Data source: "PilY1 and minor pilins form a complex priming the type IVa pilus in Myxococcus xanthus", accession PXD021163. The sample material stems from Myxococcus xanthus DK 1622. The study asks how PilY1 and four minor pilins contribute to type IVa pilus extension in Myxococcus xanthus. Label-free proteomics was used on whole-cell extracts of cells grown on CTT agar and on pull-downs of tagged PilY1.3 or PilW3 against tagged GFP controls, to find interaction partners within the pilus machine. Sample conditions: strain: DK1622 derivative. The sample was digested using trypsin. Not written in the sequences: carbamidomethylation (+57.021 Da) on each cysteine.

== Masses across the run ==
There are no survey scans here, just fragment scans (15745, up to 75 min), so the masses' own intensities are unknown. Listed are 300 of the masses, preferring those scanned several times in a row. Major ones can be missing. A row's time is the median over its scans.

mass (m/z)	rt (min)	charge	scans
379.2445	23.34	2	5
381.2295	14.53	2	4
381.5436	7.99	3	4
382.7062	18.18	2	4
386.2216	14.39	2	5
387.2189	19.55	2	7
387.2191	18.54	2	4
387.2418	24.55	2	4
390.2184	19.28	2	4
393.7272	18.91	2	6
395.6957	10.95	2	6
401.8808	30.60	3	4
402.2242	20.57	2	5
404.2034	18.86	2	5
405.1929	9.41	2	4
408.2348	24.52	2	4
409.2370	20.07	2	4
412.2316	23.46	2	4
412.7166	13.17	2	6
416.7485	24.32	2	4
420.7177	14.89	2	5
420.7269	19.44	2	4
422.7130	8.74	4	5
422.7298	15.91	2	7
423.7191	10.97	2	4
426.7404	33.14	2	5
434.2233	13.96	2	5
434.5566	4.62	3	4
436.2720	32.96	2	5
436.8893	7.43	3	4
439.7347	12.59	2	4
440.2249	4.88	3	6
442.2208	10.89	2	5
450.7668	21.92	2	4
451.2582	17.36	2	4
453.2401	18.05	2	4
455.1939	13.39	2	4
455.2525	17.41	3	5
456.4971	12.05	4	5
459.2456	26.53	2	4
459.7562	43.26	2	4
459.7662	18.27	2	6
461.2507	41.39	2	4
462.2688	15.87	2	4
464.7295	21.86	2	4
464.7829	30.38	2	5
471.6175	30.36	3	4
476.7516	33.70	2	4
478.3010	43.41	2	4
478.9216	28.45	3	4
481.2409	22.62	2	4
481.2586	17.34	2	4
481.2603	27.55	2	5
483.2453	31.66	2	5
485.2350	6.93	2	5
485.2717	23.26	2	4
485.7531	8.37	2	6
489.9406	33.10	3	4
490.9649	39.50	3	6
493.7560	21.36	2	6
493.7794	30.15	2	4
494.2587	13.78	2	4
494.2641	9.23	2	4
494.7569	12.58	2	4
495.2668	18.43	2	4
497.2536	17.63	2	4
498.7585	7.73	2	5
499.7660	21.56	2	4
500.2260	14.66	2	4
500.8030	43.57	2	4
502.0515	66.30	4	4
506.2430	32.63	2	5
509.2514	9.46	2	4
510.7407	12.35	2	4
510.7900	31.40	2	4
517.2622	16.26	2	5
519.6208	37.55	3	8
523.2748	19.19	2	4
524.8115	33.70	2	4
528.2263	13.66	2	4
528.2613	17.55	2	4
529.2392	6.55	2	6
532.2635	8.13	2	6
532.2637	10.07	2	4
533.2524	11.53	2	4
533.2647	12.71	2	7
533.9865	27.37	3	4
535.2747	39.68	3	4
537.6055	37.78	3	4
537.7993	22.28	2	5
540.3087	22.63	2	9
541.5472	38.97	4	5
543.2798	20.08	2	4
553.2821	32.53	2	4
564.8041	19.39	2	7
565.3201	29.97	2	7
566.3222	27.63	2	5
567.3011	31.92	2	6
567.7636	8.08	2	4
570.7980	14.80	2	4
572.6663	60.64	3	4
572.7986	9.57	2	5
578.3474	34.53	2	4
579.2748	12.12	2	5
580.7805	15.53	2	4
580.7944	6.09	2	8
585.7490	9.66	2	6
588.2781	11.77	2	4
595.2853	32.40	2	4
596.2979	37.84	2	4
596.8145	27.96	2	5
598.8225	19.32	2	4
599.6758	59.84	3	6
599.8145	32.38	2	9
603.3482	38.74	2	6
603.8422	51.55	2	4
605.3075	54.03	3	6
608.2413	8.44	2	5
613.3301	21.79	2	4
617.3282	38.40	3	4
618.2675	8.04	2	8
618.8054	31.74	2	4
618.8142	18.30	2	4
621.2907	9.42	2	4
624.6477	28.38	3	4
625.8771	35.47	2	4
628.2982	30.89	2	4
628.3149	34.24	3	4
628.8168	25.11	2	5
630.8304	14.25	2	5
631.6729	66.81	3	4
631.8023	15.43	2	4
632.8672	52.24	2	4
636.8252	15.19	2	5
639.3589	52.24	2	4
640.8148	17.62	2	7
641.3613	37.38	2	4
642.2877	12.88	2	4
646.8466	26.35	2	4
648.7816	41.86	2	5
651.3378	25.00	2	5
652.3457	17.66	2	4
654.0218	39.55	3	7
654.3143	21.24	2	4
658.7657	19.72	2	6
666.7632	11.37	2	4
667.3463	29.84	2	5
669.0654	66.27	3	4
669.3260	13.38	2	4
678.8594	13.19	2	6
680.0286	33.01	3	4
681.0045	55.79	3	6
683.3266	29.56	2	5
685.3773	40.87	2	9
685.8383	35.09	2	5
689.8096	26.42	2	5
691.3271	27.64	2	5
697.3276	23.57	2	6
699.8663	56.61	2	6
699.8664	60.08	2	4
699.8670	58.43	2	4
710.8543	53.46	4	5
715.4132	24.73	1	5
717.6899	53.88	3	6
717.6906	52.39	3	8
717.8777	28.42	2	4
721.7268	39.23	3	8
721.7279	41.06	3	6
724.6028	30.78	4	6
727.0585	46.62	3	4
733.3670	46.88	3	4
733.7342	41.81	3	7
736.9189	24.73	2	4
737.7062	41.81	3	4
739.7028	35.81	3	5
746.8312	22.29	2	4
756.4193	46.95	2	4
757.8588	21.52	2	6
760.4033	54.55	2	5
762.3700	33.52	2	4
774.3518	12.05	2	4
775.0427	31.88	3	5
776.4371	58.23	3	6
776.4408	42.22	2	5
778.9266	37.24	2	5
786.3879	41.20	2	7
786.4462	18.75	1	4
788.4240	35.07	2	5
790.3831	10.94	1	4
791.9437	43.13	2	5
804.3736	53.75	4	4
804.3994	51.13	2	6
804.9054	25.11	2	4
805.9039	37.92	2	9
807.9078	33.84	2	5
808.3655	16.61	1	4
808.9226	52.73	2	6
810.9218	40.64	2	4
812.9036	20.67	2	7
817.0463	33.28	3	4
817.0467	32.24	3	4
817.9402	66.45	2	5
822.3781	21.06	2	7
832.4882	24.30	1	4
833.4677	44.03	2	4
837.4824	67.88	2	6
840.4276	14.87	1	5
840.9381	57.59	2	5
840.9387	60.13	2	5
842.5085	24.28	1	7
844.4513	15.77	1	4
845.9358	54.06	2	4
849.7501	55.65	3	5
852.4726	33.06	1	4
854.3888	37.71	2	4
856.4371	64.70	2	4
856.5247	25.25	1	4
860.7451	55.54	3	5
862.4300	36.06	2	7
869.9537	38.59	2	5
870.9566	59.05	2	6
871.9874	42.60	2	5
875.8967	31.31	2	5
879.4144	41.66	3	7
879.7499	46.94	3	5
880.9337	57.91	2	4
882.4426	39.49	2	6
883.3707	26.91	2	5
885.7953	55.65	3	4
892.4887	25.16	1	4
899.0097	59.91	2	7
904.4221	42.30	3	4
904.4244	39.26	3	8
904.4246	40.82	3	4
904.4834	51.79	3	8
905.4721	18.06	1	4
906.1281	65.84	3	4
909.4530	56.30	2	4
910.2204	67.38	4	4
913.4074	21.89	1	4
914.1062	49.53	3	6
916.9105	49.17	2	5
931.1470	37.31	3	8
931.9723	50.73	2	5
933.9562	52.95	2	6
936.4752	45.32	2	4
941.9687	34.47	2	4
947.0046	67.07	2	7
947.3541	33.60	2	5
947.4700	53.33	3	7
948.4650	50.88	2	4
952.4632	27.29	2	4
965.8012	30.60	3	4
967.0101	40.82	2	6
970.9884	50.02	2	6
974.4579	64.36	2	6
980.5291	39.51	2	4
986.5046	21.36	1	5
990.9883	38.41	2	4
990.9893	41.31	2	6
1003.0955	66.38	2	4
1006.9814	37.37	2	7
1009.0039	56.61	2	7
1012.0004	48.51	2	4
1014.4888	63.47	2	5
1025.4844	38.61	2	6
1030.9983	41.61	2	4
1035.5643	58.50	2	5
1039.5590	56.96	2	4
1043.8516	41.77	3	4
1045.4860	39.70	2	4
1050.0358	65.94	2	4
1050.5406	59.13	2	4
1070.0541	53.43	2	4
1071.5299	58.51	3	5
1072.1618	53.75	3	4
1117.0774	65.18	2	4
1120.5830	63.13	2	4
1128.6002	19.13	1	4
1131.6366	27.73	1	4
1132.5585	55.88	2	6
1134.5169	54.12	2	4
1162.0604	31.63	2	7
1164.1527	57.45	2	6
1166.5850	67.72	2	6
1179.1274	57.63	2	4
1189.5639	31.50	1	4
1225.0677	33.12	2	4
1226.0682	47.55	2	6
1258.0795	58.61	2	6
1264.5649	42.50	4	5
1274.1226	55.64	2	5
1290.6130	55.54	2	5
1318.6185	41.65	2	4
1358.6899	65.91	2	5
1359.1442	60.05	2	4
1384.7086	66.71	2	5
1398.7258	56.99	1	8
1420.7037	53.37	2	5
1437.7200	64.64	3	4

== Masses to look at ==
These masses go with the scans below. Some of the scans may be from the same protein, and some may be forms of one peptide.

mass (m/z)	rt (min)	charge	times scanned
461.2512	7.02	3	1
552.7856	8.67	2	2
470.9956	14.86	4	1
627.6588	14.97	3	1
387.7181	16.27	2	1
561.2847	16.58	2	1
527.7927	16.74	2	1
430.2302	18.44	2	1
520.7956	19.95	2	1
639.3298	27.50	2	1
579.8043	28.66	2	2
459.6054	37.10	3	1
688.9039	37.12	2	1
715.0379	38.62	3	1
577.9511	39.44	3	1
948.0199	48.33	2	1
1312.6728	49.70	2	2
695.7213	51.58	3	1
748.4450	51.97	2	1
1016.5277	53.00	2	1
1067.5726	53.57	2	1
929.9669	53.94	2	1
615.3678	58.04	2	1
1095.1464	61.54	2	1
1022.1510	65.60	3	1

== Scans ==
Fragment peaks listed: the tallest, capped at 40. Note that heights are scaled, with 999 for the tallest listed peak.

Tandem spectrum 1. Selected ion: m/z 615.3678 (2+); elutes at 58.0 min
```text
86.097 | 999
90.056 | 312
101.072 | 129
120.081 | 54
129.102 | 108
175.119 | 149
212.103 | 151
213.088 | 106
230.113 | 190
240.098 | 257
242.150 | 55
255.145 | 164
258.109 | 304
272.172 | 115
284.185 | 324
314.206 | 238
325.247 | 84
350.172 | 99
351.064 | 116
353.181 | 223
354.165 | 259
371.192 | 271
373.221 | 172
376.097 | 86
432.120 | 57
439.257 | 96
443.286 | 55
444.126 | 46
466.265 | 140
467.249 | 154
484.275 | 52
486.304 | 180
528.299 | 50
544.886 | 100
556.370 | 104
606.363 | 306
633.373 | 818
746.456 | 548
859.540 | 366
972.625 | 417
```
Rank 1: QELLIFITPR
Confidence in the match: confident
Fragment annotation:
86.10 → imm. L/I
101.07 → a1
120.08 → imm. F
175.12 → y1
230.11 → a2
240.10 → b2-H2O
255.15 → y2-NH3
258.11 → b2
272.17 → y2
353.18 → b3-H2O
354.17 → b3-NH3
371.19 → b3
373.22 → y3
466.27 → b4-H2O
467.25 → b4-NH3
484.28 → b4
486.30 → y4
606.36 → p-H2O 2+
633.37 → y5
746.46 → y6
859.54 → y7
972.63 → y8

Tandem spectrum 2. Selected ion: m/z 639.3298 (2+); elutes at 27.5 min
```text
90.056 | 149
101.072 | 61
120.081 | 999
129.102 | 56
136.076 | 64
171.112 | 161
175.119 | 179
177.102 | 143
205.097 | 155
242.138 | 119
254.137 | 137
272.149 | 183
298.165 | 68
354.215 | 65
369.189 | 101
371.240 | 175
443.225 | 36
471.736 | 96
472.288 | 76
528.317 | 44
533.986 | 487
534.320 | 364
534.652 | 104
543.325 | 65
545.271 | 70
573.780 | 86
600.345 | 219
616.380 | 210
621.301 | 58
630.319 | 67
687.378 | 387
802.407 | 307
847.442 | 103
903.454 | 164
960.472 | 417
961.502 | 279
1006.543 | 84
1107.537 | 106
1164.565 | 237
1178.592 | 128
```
Rank 1: IGFGTDSGATPVR
Confidence in the match: confident
Fragment annotation:
120.08 → imm. F
171.11 → b2
175.12 → y1
177.10 → GF-CO internal
205.10 → GF internal
354.22 → y3-NH3
371.24 → y3
443.23 → y9-H2O 2+
471.74 → y10-H2O 2+
472.29 → y4
543.33 → y5
545.27 → y11-H2O 2+
573.78 → y12-H2O 2+
600.35 → y6
630.32 → p-H2O 2+
687.38 → y7
802.41 → y8
903.45 → y9
960.47 → y10
1107.54 → y11
1164.57 → y12

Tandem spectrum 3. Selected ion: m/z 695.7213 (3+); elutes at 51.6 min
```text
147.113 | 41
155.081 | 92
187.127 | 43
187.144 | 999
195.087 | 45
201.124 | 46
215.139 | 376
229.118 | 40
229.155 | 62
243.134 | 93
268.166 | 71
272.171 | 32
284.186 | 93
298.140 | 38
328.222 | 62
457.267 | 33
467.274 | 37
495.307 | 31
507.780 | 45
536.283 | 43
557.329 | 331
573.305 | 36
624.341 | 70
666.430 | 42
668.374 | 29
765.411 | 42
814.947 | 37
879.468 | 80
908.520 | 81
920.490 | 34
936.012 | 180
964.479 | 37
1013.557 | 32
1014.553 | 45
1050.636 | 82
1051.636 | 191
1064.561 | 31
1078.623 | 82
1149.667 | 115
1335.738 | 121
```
Rank 1: TILEVGHWAGLTLHPEALK
Confidence in the match: confident
Fragment annotation:
147.11 → y1
187.14 → a2
195.09 → GH internal
201.12 → EV-CO internal
215.14 → b2
229.12 → EV internal
243.13 → LE internal
298.14 → PEA internal
328.22 → b3
457.27 → b4
557.33 → y5
624.34 → y17 3+
668.37 → y12 2+
765.41 → y14 2+
814.95 → y15 2+
879.47 → y16 2+
908.52 → y8
936.01 → y17 2+
1064.56 → b10
1078.62 → y10
1149.67 → y11
1335.74 → y12

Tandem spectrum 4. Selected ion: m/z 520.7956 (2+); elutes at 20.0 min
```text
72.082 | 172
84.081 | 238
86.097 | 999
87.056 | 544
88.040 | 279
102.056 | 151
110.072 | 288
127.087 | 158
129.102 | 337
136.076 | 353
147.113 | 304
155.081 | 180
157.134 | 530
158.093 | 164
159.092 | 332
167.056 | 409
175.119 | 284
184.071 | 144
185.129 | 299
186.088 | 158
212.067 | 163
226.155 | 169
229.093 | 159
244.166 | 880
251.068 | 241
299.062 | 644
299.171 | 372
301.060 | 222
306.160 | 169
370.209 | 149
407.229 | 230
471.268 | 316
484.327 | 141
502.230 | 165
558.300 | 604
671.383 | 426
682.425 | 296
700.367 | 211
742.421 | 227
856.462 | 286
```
Rank 1: ALNALSPAQR
Confidence in the match: confident
Fragment annotation:
86.10 → imm. L/I
87.06 → imm. N
157.13 → a2
158.09 → y1-NH3
175.12 → y1
185.13 → b2
299.17 → b3
370.21 → b4
471.27 → y4
558.30 → y5
671.38 → y6
742.42 → y7
856.46 → y8

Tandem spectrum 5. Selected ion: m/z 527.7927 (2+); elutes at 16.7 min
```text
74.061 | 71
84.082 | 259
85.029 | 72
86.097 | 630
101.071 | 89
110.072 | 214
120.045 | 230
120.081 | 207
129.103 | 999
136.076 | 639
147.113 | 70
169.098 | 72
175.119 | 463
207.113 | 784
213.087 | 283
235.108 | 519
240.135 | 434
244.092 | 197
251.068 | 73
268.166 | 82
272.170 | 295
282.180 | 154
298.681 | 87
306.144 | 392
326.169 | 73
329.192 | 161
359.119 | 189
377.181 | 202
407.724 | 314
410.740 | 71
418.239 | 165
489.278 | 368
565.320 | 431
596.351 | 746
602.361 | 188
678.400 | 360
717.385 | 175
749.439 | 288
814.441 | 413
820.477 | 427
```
Rank 1: AYAALGVHPR
Confidence in the match: confident
Fragment annotation:
86.10 → imm. L/I
110.07 → imm. H
136.08 → imm. Y
175.12 → y1
207.11 → a2
235.11 → b2
272.17 → y2
306.14 → b3
377.18 → b4
410.74 → y8 2+
565.32 → y5
678.40 → y6
749.44 → y7
820.48 → y8

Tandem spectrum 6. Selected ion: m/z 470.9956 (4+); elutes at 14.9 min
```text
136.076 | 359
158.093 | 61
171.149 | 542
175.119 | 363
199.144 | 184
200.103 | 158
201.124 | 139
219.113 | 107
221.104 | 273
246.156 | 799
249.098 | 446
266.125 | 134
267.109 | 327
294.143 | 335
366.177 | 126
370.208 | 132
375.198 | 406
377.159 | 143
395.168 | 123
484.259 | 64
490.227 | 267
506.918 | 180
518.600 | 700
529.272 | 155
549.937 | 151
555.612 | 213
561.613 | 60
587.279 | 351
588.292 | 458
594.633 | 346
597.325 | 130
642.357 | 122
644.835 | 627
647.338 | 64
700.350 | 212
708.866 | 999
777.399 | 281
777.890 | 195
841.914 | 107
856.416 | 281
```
Rank 1: VVEHQLYRPATPDEAR
Confidence in the match: confident
Fragment annotation:
136.08 → imm. Y
158.09 → y1-NH3
171.15 → a2
175.12 → y1
199.14 → b2
246.16 → y2
249.10 → EH-H2O internal
266.13 → HQ internal
267.11 → EH internal
294.14 → y5 2+
366.18 → VEH internal
375.20 → y3
377.16 → EHQ-H2O internal
395.17 → EHQ internal
490.23 → y4
518.60 → y13 3+
561.61 → y14 3+
587.28 → y5
588.29 → y10 2+
594.63 → y15 3+
597.33 → b10 2+
644.84 → y11 2+
700.35 → y12-NH3 2+
708.87 → y12 2+
777.40 → y13 2+
841.91 → y14 2+
856.42 → y8

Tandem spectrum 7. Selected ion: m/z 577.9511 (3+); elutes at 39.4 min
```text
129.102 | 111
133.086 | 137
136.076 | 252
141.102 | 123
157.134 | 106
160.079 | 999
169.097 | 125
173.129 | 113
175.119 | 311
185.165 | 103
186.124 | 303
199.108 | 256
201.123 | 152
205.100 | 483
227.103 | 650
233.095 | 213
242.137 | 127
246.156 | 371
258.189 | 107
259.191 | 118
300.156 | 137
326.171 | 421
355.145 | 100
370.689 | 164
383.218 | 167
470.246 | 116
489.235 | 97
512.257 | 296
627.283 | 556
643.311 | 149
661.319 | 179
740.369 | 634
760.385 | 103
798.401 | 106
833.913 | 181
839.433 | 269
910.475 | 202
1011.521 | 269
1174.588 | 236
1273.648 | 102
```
Rank 1: MTPEVYTAVIDEAHR
Confidence in the match: confident
Fragment annotation:
136.08 → imm. Y
175.12 → y1
199.11 → TP internal
205.10 → a2
227.10 → PE internal
233.10 → b2
326.17 → PEV internal
370.69 → y6 2+
383.22 → y3
489.24 → PEVY internal
512.26 → y4
627.28 → y5
661.32 → PEVYTA internal
740.37 → y6
839.43 → y7
910.48 → y8
1011.52 → y9
1174.59 → y10
1273.65 → y11

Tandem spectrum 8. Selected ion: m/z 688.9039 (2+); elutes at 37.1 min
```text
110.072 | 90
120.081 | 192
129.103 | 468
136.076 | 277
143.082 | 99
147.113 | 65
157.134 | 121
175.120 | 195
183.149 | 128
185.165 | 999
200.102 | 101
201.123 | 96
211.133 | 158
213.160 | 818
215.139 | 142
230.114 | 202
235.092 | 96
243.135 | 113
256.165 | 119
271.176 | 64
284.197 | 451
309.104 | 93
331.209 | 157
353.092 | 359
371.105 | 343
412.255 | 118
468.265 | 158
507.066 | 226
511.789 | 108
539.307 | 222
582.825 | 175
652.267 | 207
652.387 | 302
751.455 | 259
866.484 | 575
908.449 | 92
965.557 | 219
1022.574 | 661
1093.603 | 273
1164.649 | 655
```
Rank 1: LVAAGVDVLAHGVR
Confidence in the match: confident
Fragment annotation:
110.07 → imm. H
143.08 → AA internal
175.12 → y1
185.17 → a2
200.10 → AAG internal
213.16 → b2
284.20 → b3
331.21 → y3
412.26 → b5
468.27 → y4
511.79 → y10 2+
539.31 → y5
582.83 → y12 2+
652.39 → y6
751.46 → y7
866.48 → y8
965.56 → y9
1022.57 → y10
1093.60 → y11
1164.65 → y12

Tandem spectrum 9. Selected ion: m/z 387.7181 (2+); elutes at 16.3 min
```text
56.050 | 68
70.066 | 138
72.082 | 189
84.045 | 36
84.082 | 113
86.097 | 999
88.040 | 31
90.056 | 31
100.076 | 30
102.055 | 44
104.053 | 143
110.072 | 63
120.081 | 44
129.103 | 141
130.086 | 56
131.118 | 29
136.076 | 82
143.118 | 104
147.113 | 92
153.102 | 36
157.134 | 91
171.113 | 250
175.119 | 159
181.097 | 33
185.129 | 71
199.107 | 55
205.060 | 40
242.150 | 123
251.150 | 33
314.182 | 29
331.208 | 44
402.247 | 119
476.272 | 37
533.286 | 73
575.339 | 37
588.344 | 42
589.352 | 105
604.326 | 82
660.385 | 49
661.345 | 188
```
Rank 1: LGAMAGVR
Confidence in the match: confident
Fragment annotation:
72.08 → imm. V
86.10 → imm. L/I
104.05 → imm. M
143.12 → a2
153.10 → b2-H2O
171.11 → b2
175.12 → y1
242.15 → b3
314.18 → y3-NH3
331.21 → y3
402.25 → y4
533.29 → y5
604.33 → y6
661.35 → y7

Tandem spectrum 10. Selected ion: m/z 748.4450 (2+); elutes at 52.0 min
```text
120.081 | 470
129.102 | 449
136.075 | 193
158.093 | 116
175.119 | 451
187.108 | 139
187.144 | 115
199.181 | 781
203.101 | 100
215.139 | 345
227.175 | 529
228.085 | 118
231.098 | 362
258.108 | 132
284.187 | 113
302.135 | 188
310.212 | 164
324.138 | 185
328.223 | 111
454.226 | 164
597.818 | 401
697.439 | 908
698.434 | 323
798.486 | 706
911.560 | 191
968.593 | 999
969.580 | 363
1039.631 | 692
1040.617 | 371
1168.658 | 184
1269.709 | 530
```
Rank 1: LLTEAGLTPLQAIR
Confidence in the match: confident
Fragment annotation:
158.09 → y1-NH3
175.12 → y1
187.14 → LT-CO internal
199.18 → a2
203.10 → TE-CO internal
215.14 → LT internal
227.18 → b2
231.10 → TE internal
258.11 → EAG internal
302.14 → TEA internal
310.21 → b3-H2O
328.22 → b3
697.44 → y6
798.49 → y7
911.56 → y8
968.59 → y9
1039.63 → y10
1168.66 → y11
1269.71 → y12

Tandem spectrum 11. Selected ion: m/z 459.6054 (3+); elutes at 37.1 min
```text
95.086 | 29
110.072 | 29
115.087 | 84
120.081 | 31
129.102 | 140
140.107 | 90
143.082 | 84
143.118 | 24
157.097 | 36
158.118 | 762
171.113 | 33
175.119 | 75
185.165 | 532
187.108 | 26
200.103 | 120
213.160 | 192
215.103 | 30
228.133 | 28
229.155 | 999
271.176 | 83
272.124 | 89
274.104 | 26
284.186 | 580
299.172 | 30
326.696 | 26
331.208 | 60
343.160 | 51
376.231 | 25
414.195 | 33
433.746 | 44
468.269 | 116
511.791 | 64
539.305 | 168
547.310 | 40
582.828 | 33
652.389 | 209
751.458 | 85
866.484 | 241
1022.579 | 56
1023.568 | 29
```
The same neutral mass as scan 8, in a different charge state and at about the same time. Recurring here: that scan's y4, y5, y6, y7, y8, y10, y10 2+ and y12 2+.
Rank 1: LVAAGVDVLAHGVR
Confidence in the match: confident
Fragment annotation:
110.07 → imm. H
175.12 → y1
185.17 → a2
200.10 → AAG internal
213.16 → b2
228.13 → AGV internal
272.12 → GVD internal
299.17 → VAAG internal
326.70 → y6 2+
331.21 → y3
343.16 → AGVD internal
376.23 → y7 2+
433.75 → y8 2+
468.27 → y4
511.79 → y10 2+
539.31 → y5
547.31 → y11 2+
582.83 → y12 2+
652.39 → y6
751.46 → y7
866.48 → y8
1022.58 → y10

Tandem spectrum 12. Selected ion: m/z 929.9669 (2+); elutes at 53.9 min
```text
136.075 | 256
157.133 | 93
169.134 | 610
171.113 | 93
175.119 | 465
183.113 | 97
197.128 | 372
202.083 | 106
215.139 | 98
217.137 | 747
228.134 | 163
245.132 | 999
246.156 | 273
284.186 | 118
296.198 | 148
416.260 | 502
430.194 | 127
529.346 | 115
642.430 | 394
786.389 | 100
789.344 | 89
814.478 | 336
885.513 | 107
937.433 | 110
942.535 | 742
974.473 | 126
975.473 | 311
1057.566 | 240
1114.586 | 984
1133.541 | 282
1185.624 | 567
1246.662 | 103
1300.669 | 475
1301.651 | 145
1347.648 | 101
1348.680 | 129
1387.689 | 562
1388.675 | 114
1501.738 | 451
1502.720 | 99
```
Rank 1: LMLNSDAGDGAGDILGLAR
Confidence in the match: confident
Fragment annotation:
171.11 → LG internal
175.12 → y1
202.08 → NS internal
217.14 → a2
228.13 → LN internal
245.13 → b2
246.16 → y2
416.26 → y4
430.19 → LNSD internal
529.35 → y5
642.43 → y6
814.48 → y8
885.51 → y9
942.54 → y10
1057.57 → y11
1114.59 → y12
1185.62 → y13
1387.69 → y15
1501.74 → y16

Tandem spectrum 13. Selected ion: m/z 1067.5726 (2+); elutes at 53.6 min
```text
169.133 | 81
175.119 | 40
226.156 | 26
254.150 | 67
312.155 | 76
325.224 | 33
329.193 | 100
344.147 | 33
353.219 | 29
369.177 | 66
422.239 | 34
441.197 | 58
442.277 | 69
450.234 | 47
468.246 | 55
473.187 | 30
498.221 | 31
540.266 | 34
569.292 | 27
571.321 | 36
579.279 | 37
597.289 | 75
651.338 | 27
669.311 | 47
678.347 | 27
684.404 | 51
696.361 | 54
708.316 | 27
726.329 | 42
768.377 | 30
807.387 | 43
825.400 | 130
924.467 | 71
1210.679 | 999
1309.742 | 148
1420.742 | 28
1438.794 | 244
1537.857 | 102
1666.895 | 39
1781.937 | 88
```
Rank 1: VGPVDEVEVPASATVIELPGR
Confidence in the match: confident
Fragment annotation:
175.12 → y1
226.16 → a3
254.15 → b3
312.16 → PVD internal
325.22 → a4
329.19 → y3
344.15 → VDE internal
353.22 → b4
369.18 → GPVD internal
441.20 → PVDE internal
442.28 → y4
450.23 → b5-H2O
468.25 → b5
473.19 → DEVE internal
540.27 → PVDEV internal
569.29 → a6
571.32 → y5
579.28 → b6-H2O
597.29 → b6
669.31 → PVDEVE internal
678.35 → b7-H2O
684.40 → y6
696.36 → b7
807.39 → b8-H2O
825.40 → b8
924.47 → b9
1210.68 → y12
1309.74 → y13
1438.79 → y14
1537.86 → y15
1666.90 → y16
1781.94 → y17

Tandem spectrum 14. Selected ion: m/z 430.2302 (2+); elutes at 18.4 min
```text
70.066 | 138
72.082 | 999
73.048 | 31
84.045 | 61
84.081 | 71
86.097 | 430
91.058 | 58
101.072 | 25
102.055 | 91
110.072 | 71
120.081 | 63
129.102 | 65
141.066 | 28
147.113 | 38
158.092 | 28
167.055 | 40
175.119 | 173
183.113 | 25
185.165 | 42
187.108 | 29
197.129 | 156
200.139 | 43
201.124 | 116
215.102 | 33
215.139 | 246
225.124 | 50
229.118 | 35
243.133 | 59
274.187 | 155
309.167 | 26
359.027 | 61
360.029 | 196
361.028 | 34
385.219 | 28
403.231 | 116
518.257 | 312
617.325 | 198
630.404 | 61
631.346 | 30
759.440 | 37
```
Rank 1: ELVDEVR
Confidence in the match: fairly confident
Fragment annotation:
72.08 → imm. V
84.05 → imm. E-H2O
86.10 → imm. L/I
102.06 → a1
158.09 → y1-NH3
175.12 → y1
187.11 → VD-CO internal
201.12 → EV-CO internal
215.10 → VD internal
215.14 → a2
225.12 → b2-H2O
229.12 → EV internal
243.13 → b2
274.19 → y2
309.17 → y5 2+
385.22 → y3-H2O
403.23 → y3
518.26 → y4
617.33 → y5

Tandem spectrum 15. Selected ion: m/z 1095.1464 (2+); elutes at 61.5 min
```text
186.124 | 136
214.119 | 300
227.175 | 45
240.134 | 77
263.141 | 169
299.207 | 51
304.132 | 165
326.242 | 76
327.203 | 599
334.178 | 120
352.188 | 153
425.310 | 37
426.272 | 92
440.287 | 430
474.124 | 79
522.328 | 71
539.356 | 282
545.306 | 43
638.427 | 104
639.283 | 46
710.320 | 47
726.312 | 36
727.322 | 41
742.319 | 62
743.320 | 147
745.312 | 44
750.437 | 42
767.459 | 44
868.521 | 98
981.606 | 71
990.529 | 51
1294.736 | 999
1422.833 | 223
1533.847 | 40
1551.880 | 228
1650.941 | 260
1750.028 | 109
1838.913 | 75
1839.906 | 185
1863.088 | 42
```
Rank 1: NVILVVEKPSELPLIAEVAR
Confidence in the match: confident
Fragment annotation:
186.12 → a2
214.12 → b2
227.18 → IL internal
299.21 → a3
326.24 → VIL internal
327.20 → b3
425.31 → VILV internal
440.29 → b4
522.33 → b5-NH3
539.36 → b5
545.31 → y5
638.43 → b6
750.44 → b7-NH3
767.46 → b7
868.52 → y8
981.61 → y9
1294.74 → y12
1422.83 → y13
1533.85 → y14-H2O
1551.88 → y14
1650.94 → y15
1750.03 → y16
1863.09 → y17

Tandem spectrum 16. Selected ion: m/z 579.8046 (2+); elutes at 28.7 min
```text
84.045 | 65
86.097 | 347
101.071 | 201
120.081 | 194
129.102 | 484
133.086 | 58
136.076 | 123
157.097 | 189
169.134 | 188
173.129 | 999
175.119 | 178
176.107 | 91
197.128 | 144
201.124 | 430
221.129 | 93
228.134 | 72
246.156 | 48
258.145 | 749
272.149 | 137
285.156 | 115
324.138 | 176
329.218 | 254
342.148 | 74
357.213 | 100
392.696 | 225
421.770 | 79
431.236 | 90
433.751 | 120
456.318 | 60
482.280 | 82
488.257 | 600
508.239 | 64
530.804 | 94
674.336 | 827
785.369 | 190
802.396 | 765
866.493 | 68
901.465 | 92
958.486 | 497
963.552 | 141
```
Rank 1: SLGVQWGGQAR
Confidence in the match: confident
Fragment annotation:
84.05 → imm. Q-NH3
86.10 → imm. L/I
101.07 → imm. Q
129.10 → GV-CO internal
157.10 → GV internal
173.13 → a2
175.12 → y1
201.12 → b2
228.13 → VQ internal
246.16 → y2
258.15 → b3
285.16 → GVQ internal
329.22 → a4
357.21 → b4
431.24 → y4
488.26 → y5
674.34 → y6
785.37 → y7-NH3
802.40 → y7
901.47 → y8
958.49 → y9

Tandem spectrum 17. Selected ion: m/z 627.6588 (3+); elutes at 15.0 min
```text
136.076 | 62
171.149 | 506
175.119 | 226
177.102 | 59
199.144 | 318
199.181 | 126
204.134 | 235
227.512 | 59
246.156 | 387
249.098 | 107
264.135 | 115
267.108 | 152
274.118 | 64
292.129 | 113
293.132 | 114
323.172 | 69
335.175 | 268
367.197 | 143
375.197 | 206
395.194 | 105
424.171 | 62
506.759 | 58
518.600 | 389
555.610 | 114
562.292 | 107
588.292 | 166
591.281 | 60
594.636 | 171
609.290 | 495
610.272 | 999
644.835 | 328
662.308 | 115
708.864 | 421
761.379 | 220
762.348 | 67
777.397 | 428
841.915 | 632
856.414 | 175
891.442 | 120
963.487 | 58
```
Same neutral mass as scan 6, at another charge and at about the same time. Shared peaks include scan 6's y8, y10 2+, y11 2+, y12 2+, y13 2+, y13 3+, y14 2+ and y15 3+.
Rank 1: VVEHQLYRPATPDEAR
Confidence in the match: confident
Fragment annotation:
136.08 → imm. Y
171.15 → a2
175.12 → y1
199.14 → b2
246.16 → y2
249.10 → EH-H2O internal
267.11 → EH internal
367.20 → PATP internal
375.20 → y3
506.76 → y9 2+
518.60 → y13 3+
588.29 → y10 2+
594.64 → y15 3+
644.84 → y11 2+
708.86 → y12 2+
777.40 → y13 2+
841.92 → y14 2+
856.41 → y8
891.44 → y15 2+

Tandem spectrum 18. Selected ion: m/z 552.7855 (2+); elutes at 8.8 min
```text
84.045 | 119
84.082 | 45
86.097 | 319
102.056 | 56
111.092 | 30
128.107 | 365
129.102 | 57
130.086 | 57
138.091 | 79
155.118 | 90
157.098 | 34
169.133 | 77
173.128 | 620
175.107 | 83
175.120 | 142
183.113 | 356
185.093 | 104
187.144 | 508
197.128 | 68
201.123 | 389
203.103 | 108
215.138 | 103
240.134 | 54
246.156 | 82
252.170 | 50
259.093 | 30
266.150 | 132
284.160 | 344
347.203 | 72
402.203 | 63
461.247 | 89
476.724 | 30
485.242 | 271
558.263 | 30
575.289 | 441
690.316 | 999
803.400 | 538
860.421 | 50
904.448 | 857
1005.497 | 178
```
Rank 1: VTTLDNNTAR
Confidence in the match: confident
Fragment annotation:
86.10 → imm. L/I
173.13 → a2
175.11 → TT-CO internal
175.12 → y1
183.11 → b2-H2O
185.09 → TT-H2O internal
187.14 → TL-CO internal
197.13 → TL-H2O internal
201.12 → b2
203.10 → TT internal
215.14 → TL internal
246.16 → y2
284.16 → b3-H2O
347.20 → y3
402.20 → y7 2+
461.25 → y4
558.26 → y5-NH3
575.29 → y5
690.32 → y6
803.40 → y7
904.45 → y8
1005.50 → y9

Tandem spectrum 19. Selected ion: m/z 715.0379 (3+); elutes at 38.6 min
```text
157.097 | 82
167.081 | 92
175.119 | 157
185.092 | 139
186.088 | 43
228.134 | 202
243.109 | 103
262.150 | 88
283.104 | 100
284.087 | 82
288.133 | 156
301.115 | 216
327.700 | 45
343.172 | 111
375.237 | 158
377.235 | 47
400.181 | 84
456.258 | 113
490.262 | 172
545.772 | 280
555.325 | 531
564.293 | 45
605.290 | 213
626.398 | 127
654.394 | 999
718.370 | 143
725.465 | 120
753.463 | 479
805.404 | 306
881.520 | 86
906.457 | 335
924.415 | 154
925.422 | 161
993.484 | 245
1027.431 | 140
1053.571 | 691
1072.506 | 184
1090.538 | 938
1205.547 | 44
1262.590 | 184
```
Rank 1: RADLVVVQGDPSTSIDDLSR
Confidence in the match: confident
Fragment annotation:
157.10 → PS-CO internal
167.08 → PS-H2O internal
175.12 → y1
185.09 → PS internal
186.09 → QG internal
228.13 → VQ internal
262.15 → y2
301.12 → QGD internal
327.70 → b6 2+
343.17 → b3
375.24 → y3
377.24 → b7 2+
400.18 → VQGD internal
456.26 → b4
490.26 → y4
545.77 → y10 2+
555.33 → b5
605.29 → y5
626.40 → a6
654.39 → b6
718.37 → y6
725.47 → a7
753.46 → b7
805.40 → y7
881.52 → b8
906.46 → y8
993.48 → y9
1053.57 → b10
1090.54 → y10
1262.59 → y12

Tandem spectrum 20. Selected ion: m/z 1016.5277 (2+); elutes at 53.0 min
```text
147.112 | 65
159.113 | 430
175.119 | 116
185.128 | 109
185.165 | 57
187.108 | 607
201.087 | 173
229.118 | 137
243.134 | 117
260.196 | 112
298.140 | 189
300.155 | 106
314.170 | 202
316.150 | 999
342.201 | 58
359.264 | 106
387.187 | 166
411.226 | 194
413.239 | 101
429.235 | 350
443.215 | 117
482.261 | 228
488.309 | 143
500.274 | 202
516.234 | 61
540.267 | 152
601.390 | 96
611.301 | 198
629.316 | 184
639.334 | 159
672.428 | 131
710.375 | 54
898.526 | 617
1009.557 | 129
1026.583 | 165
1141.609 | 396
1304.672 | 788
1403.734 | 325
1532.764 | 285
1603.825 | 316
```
Rank 1: SVEIAEVYDQPEALEVIK
Confidence in the match: confident
Fragment annotation:
147.11 → y1
159.11 → a2
185.13 → IA internal
187.11 → b2
201.09 → AE internal
229.12 → VE internal
243.13 → EI internal
260.20 → y2
298.14 → b3-H2O
300.16 → AEV internal
314.17 → EIA internal
316.15 → b3
342.20 → VEI internal
359.26 → y3
411.23 → b4-H2O
413.24 → VEIA internal
429.24 → b4
443.22 → EIAE internal
482.26 → b5-H2O
488.31 → y4
500.27 → b5
540.27 → PEALE internal
601.39 → y5
611.30 → b6-H2O
629.32 → b6
639.33 → PEALEV internal
672.43 → y6
710.38 → b7-H2O
898.53 → y8
1009.56 → y9-NH3
1026.58 → y9
1141.61 → y10
1304.67 → y11
1403.73 → y12
1532.76 → y13
1603.83 → y14

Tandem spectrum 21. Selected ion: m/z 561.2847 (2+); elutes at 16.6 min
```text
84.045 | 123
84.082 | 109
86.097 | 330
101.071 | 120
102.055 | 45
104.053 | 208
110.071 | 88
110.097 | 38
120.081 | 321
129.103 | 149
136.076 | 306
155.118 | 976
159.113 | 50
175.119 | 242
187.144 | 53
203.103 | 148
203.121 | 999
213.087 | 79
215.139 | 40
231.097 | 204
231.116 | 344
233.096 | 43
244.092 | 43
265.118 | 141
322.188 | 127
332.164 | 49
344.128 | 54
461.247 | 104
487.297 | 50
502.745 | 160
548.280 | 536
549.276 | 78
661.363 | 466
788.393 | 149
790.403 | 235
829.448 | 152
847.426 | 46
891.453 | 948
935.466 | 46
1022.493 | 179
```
Rank 1: VMTEISNATR
Confidence in the match: confident
Fragment annotation:
84.05 → imm. E-H2O
86.10 → imm. L/I
102.06 → imm. E
104.05 → imm. M
175.12 → y1
203.10 → TE-CO internal
203.12 → a2
213.09 → TE-H2O internal
231.10 → TE internal
231.12 → b2
233.10 → MT internal
332.16 → b3
461.25 → y4
502.75 → y9-H2O 2+
548.28 → y5
661.36 → y6
790.40 → y7
891.45 → y8
1022.49 → y9

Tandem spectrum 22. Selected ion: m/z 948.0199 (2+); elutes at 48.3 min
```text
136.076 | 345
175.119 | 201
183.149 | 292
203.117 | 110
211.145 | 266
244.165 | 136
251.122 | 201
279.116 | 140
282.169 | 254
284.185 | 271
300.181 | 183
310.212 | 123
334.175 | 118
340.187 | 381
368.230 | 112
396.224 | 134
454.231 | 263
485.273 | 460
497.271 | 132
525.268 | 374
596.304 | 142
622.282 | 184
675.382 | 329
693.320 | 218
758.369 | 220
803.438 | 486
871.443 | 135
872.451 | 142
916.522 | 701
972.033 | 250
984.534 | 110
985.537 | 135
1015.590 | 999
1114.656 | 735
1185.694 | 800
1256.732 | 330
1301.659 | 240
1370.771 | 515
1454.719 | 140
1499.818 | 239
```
Rank 1: GGAPLENAAVVIQGTTLQR
Confidence in the match: confident
Fragment annotation:
175.12 → y1
183.15 → PL-CO internal
211.15 → PL internal
340.19 → PLE internal
368.23 → a5
396.22 → b5
454.23 → PLEN internal
497.27 → a6
525.27 → b6
596.30 → PLENAA internal
622.28 → b7-NH3
675.38 → y6
693.32 → b8-NH3
803.44 → y7
916.52 → y8
1015.59 → y9
1114.66 → y10
1185.69 → y11
1256.73 → y12
1370.77 → y13
1499.82 → y14

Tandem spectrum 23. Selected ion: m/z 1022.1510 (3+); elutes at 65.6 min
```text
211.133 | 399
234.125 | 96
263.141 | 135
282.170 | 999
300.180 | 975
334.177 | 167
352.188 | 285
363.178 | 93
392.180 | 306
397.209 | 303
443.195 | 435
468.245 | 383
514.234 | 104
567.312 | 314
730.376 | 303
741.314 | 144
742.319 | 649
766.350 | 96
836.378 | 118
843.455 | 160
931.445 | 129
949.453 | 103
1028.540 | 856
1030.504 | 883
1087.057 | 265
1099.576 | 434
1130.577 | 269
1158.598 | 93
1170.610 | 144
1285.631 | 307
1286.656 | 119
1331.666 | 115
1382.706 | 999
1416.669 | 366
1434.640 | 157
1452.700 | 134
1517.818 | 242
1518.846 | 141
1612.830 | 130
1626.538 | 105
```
Rank 1: SLSGAGSEFLDVDSSPVMDAAGQLYVASYK
Confidence in the match: fairly confident
Fragment annotation:
334.18 → YVA internal
397.21 → y3
443.20 → PVMD internal
468.25 → y4
514.23 → PVMDA internal
567.31 → y5
730.38 → y6
836.38 → b9
843.46 → y7
931.45 → b10-H2O
949.45 → b10
1028.54 → y9
1099.58 → y10
1170.61 → y11
1285.63 → y12
1416.67 → y13
1434.64 → b15-H2O

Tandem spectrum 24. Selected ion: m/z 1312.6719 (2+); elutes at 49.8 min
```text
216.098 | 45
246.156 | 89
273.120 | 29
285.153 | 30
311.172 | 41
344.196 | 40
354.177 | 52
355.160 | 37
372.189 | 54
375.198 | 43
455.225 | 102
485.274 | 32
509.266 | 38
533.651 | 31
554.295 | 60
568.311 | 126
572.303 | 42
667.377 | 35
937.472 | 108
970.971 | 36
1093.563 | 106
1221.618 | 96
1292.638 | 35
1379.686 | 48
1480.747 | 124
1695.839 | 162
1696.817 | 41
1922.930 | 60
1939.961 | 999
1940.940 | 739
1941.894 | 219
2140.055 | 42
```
Rank 1: ISQGVSIPFSQTSAQGVNTTFVEAR
Confidence in the match: confident
Fragment annotation:
216.10 → SQ internal
246.16 → y2
273.12 → SQG internal
285.15 → QGV internal
311.17 → b3-H2O
372.19 → SQGV internal
375.20 → y3
485.27 → b5
554.30 → b6-H2O
572.30 → b6
667.38 → b7-H2O
937.47 → y8
1093.56 → y10
1221.62 → y11
1292.64 → y12
1379.69 → y13
1480.75 → y14
1695.84 → y16
1922.93 → y18-NH3
1939.96 → y18
2140.06 → y20

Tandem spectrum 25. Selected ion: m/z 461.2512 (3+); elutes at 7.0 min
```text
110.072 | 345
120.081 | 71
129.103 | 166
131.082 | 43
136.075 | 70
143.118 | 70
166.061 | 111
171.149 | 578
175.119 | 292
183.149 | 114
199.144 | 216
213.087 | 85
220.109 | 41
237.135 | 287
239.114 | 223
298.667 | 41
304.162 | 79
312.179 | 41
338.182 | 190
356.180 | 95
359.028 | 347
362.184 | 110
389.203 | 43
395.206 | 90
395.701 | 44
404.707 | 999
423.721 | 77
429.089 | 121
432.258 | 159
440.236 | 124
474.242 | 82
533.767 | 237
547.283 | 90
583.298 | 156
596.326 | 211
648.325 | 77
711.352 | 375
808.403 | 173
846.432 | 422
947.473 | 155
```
Rank 1: VVVHTPTTDKER
Confidence in the match: confident
Fragment annotation:
110.07 → imm. H
171.15 → a2
175.12 → y1
199.14 → b2
237.14 → VH internal
239.11 → HT internal
304.16 → y2
338.18 → VHT internal
362.18 → y9 3+
395.21 → y10 3+
423.72 → y7 2+
432.26 → y3
474.24 → y8 2+
533.77 → y9-H2O 2+
547.28 → y4
583.30 → y10-H2O 2+
648.33 → y5
846.43 → y7
947.47 → y8

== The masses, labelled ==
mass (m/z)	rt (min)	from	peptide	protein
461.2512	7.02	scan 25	VVVHTPTTDKER	Hydrolase, TatD family (Q1DCI4)
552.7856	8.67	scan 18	VTTLDNNTAR	pilQ
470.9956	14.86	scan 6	VVEHQLYRPATPDEAR	M38 (Beta-aspartyl dipeptidase) family protein (Q1D9T0)
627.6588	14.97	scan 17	VVEHQLYRPATPDEAR	M38 (Beta-aspartyl dipeptidase) family protein (Q1D9T0)
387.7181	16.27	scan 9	LGAMAGVR	Vegetative protein (Q1CVW0)
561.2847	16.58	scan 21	VMTEISNATR	Uncharacterized protein (Q1DD66)
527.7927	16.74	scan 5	AYAALGVHPR	Hydrolase, TatD family (Q1DCI4)
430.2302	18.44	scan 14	ELVDEVR	speA
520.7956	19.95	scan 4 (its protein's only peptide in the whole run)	ALNALSPAQR	Uncharacterized protein (Q1DFW7) (rests on one peptide)
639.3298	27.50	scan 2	IGFGTDSGATPVR	M38 (Beta-aspartyl dipeptidase) family protein (Q1D9T0)
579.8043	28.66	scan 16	SLGVQWGGQAR	pilQ
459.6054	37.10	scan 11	LVAAGVDVLAHGVR	M38 (Beta-aspartyl dipeptidase) family protein (Q1D9T0)
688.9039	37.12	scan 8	LVAAGVDVLAHGVR	M38 (Beta-aspartyl dipeptidase) family protein (Q1D9T0)
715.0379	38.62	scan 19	RADLVVVQGDPSTSIDDLSR	M38 (Beta-aspartyl dipeptidase) family protein (Q1D9T0)
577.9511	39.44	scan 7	MTPEVYTAVIDEAHR	M38 (Beta-aspartyl dipeptidase) family protein (Q1D9T0)
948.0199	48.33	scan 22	GGAPLENAAVVIQGTTLQR	M38 (Beta-aspartyl dipeptidase) family protein (Q1D9T0)
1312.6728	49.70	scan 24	ISQGVSIPFSQTSAQGVNTTFVEAR	pilQ
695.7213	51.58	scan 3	TILEVGHWAGLTLHPEALK	Hydrolase, TatD family (Q1DCI4)
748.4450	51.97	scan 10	LLTEAGLTPLQAIR	M38 (Beta-aspartyl dipeptidase) family protein (Q1D9T0)
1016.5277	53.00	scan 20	SVEIAEVYDQPEALEVIK	ppa
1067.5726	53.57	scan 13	VGPVDEVEVPASATVIELPGR	M38 (Beta-aspartyl dipeptidase) family protein (Q1D9T0)
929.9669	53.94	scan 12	LMLNSDAGDGAGDILGLAR	Hydrolase, TatD family (Q1DCI4)
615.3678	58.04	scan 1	QELLIFITPR	pilQ
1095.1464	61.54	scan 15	NVILVVEKPSELPLIAEVAR	speA
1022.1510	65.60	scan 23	SLSGAGSEFLDVDSSPVMDAAGQLYVASYK	PQQ enzyme repeat domain protein (Q1D5X3)

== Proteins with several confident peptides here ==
- Scans 1, 16, 18 and 24: 4 peptides of Type IV pilus secretin PilQ (pilQ, Q1D0B4). These scans cover residues 655-665, 751-785 and 881-890 of its 901 residues.
- Scans 2, 6, 7, 8, 10, 11, 13, 17, 19 and 22: 8 peptides of M38 (Beta-aspartyl dipeptidase) family protein (MXAN_2373, Q1D9T0). These scans cover residues 52-91, 182-197, 226-240, 258-271, 367-379, 391-404 and 427-446 of its 467 residues.
- Scans 3, 5, 12 and 25: 4 peptides of Hydrolase, TatD family (MXAN_1382, Q1DCI4). These scans cover residues 70-79, 135-146, 177-195 and 211-229 of its 260 residues.
- Scans 14 and 15: 2 peptides of Biosynthetic arginine decarboxylase (speA, Q1D8R4). These scans cover residues 73-79 and 193-212 of its 696 residues.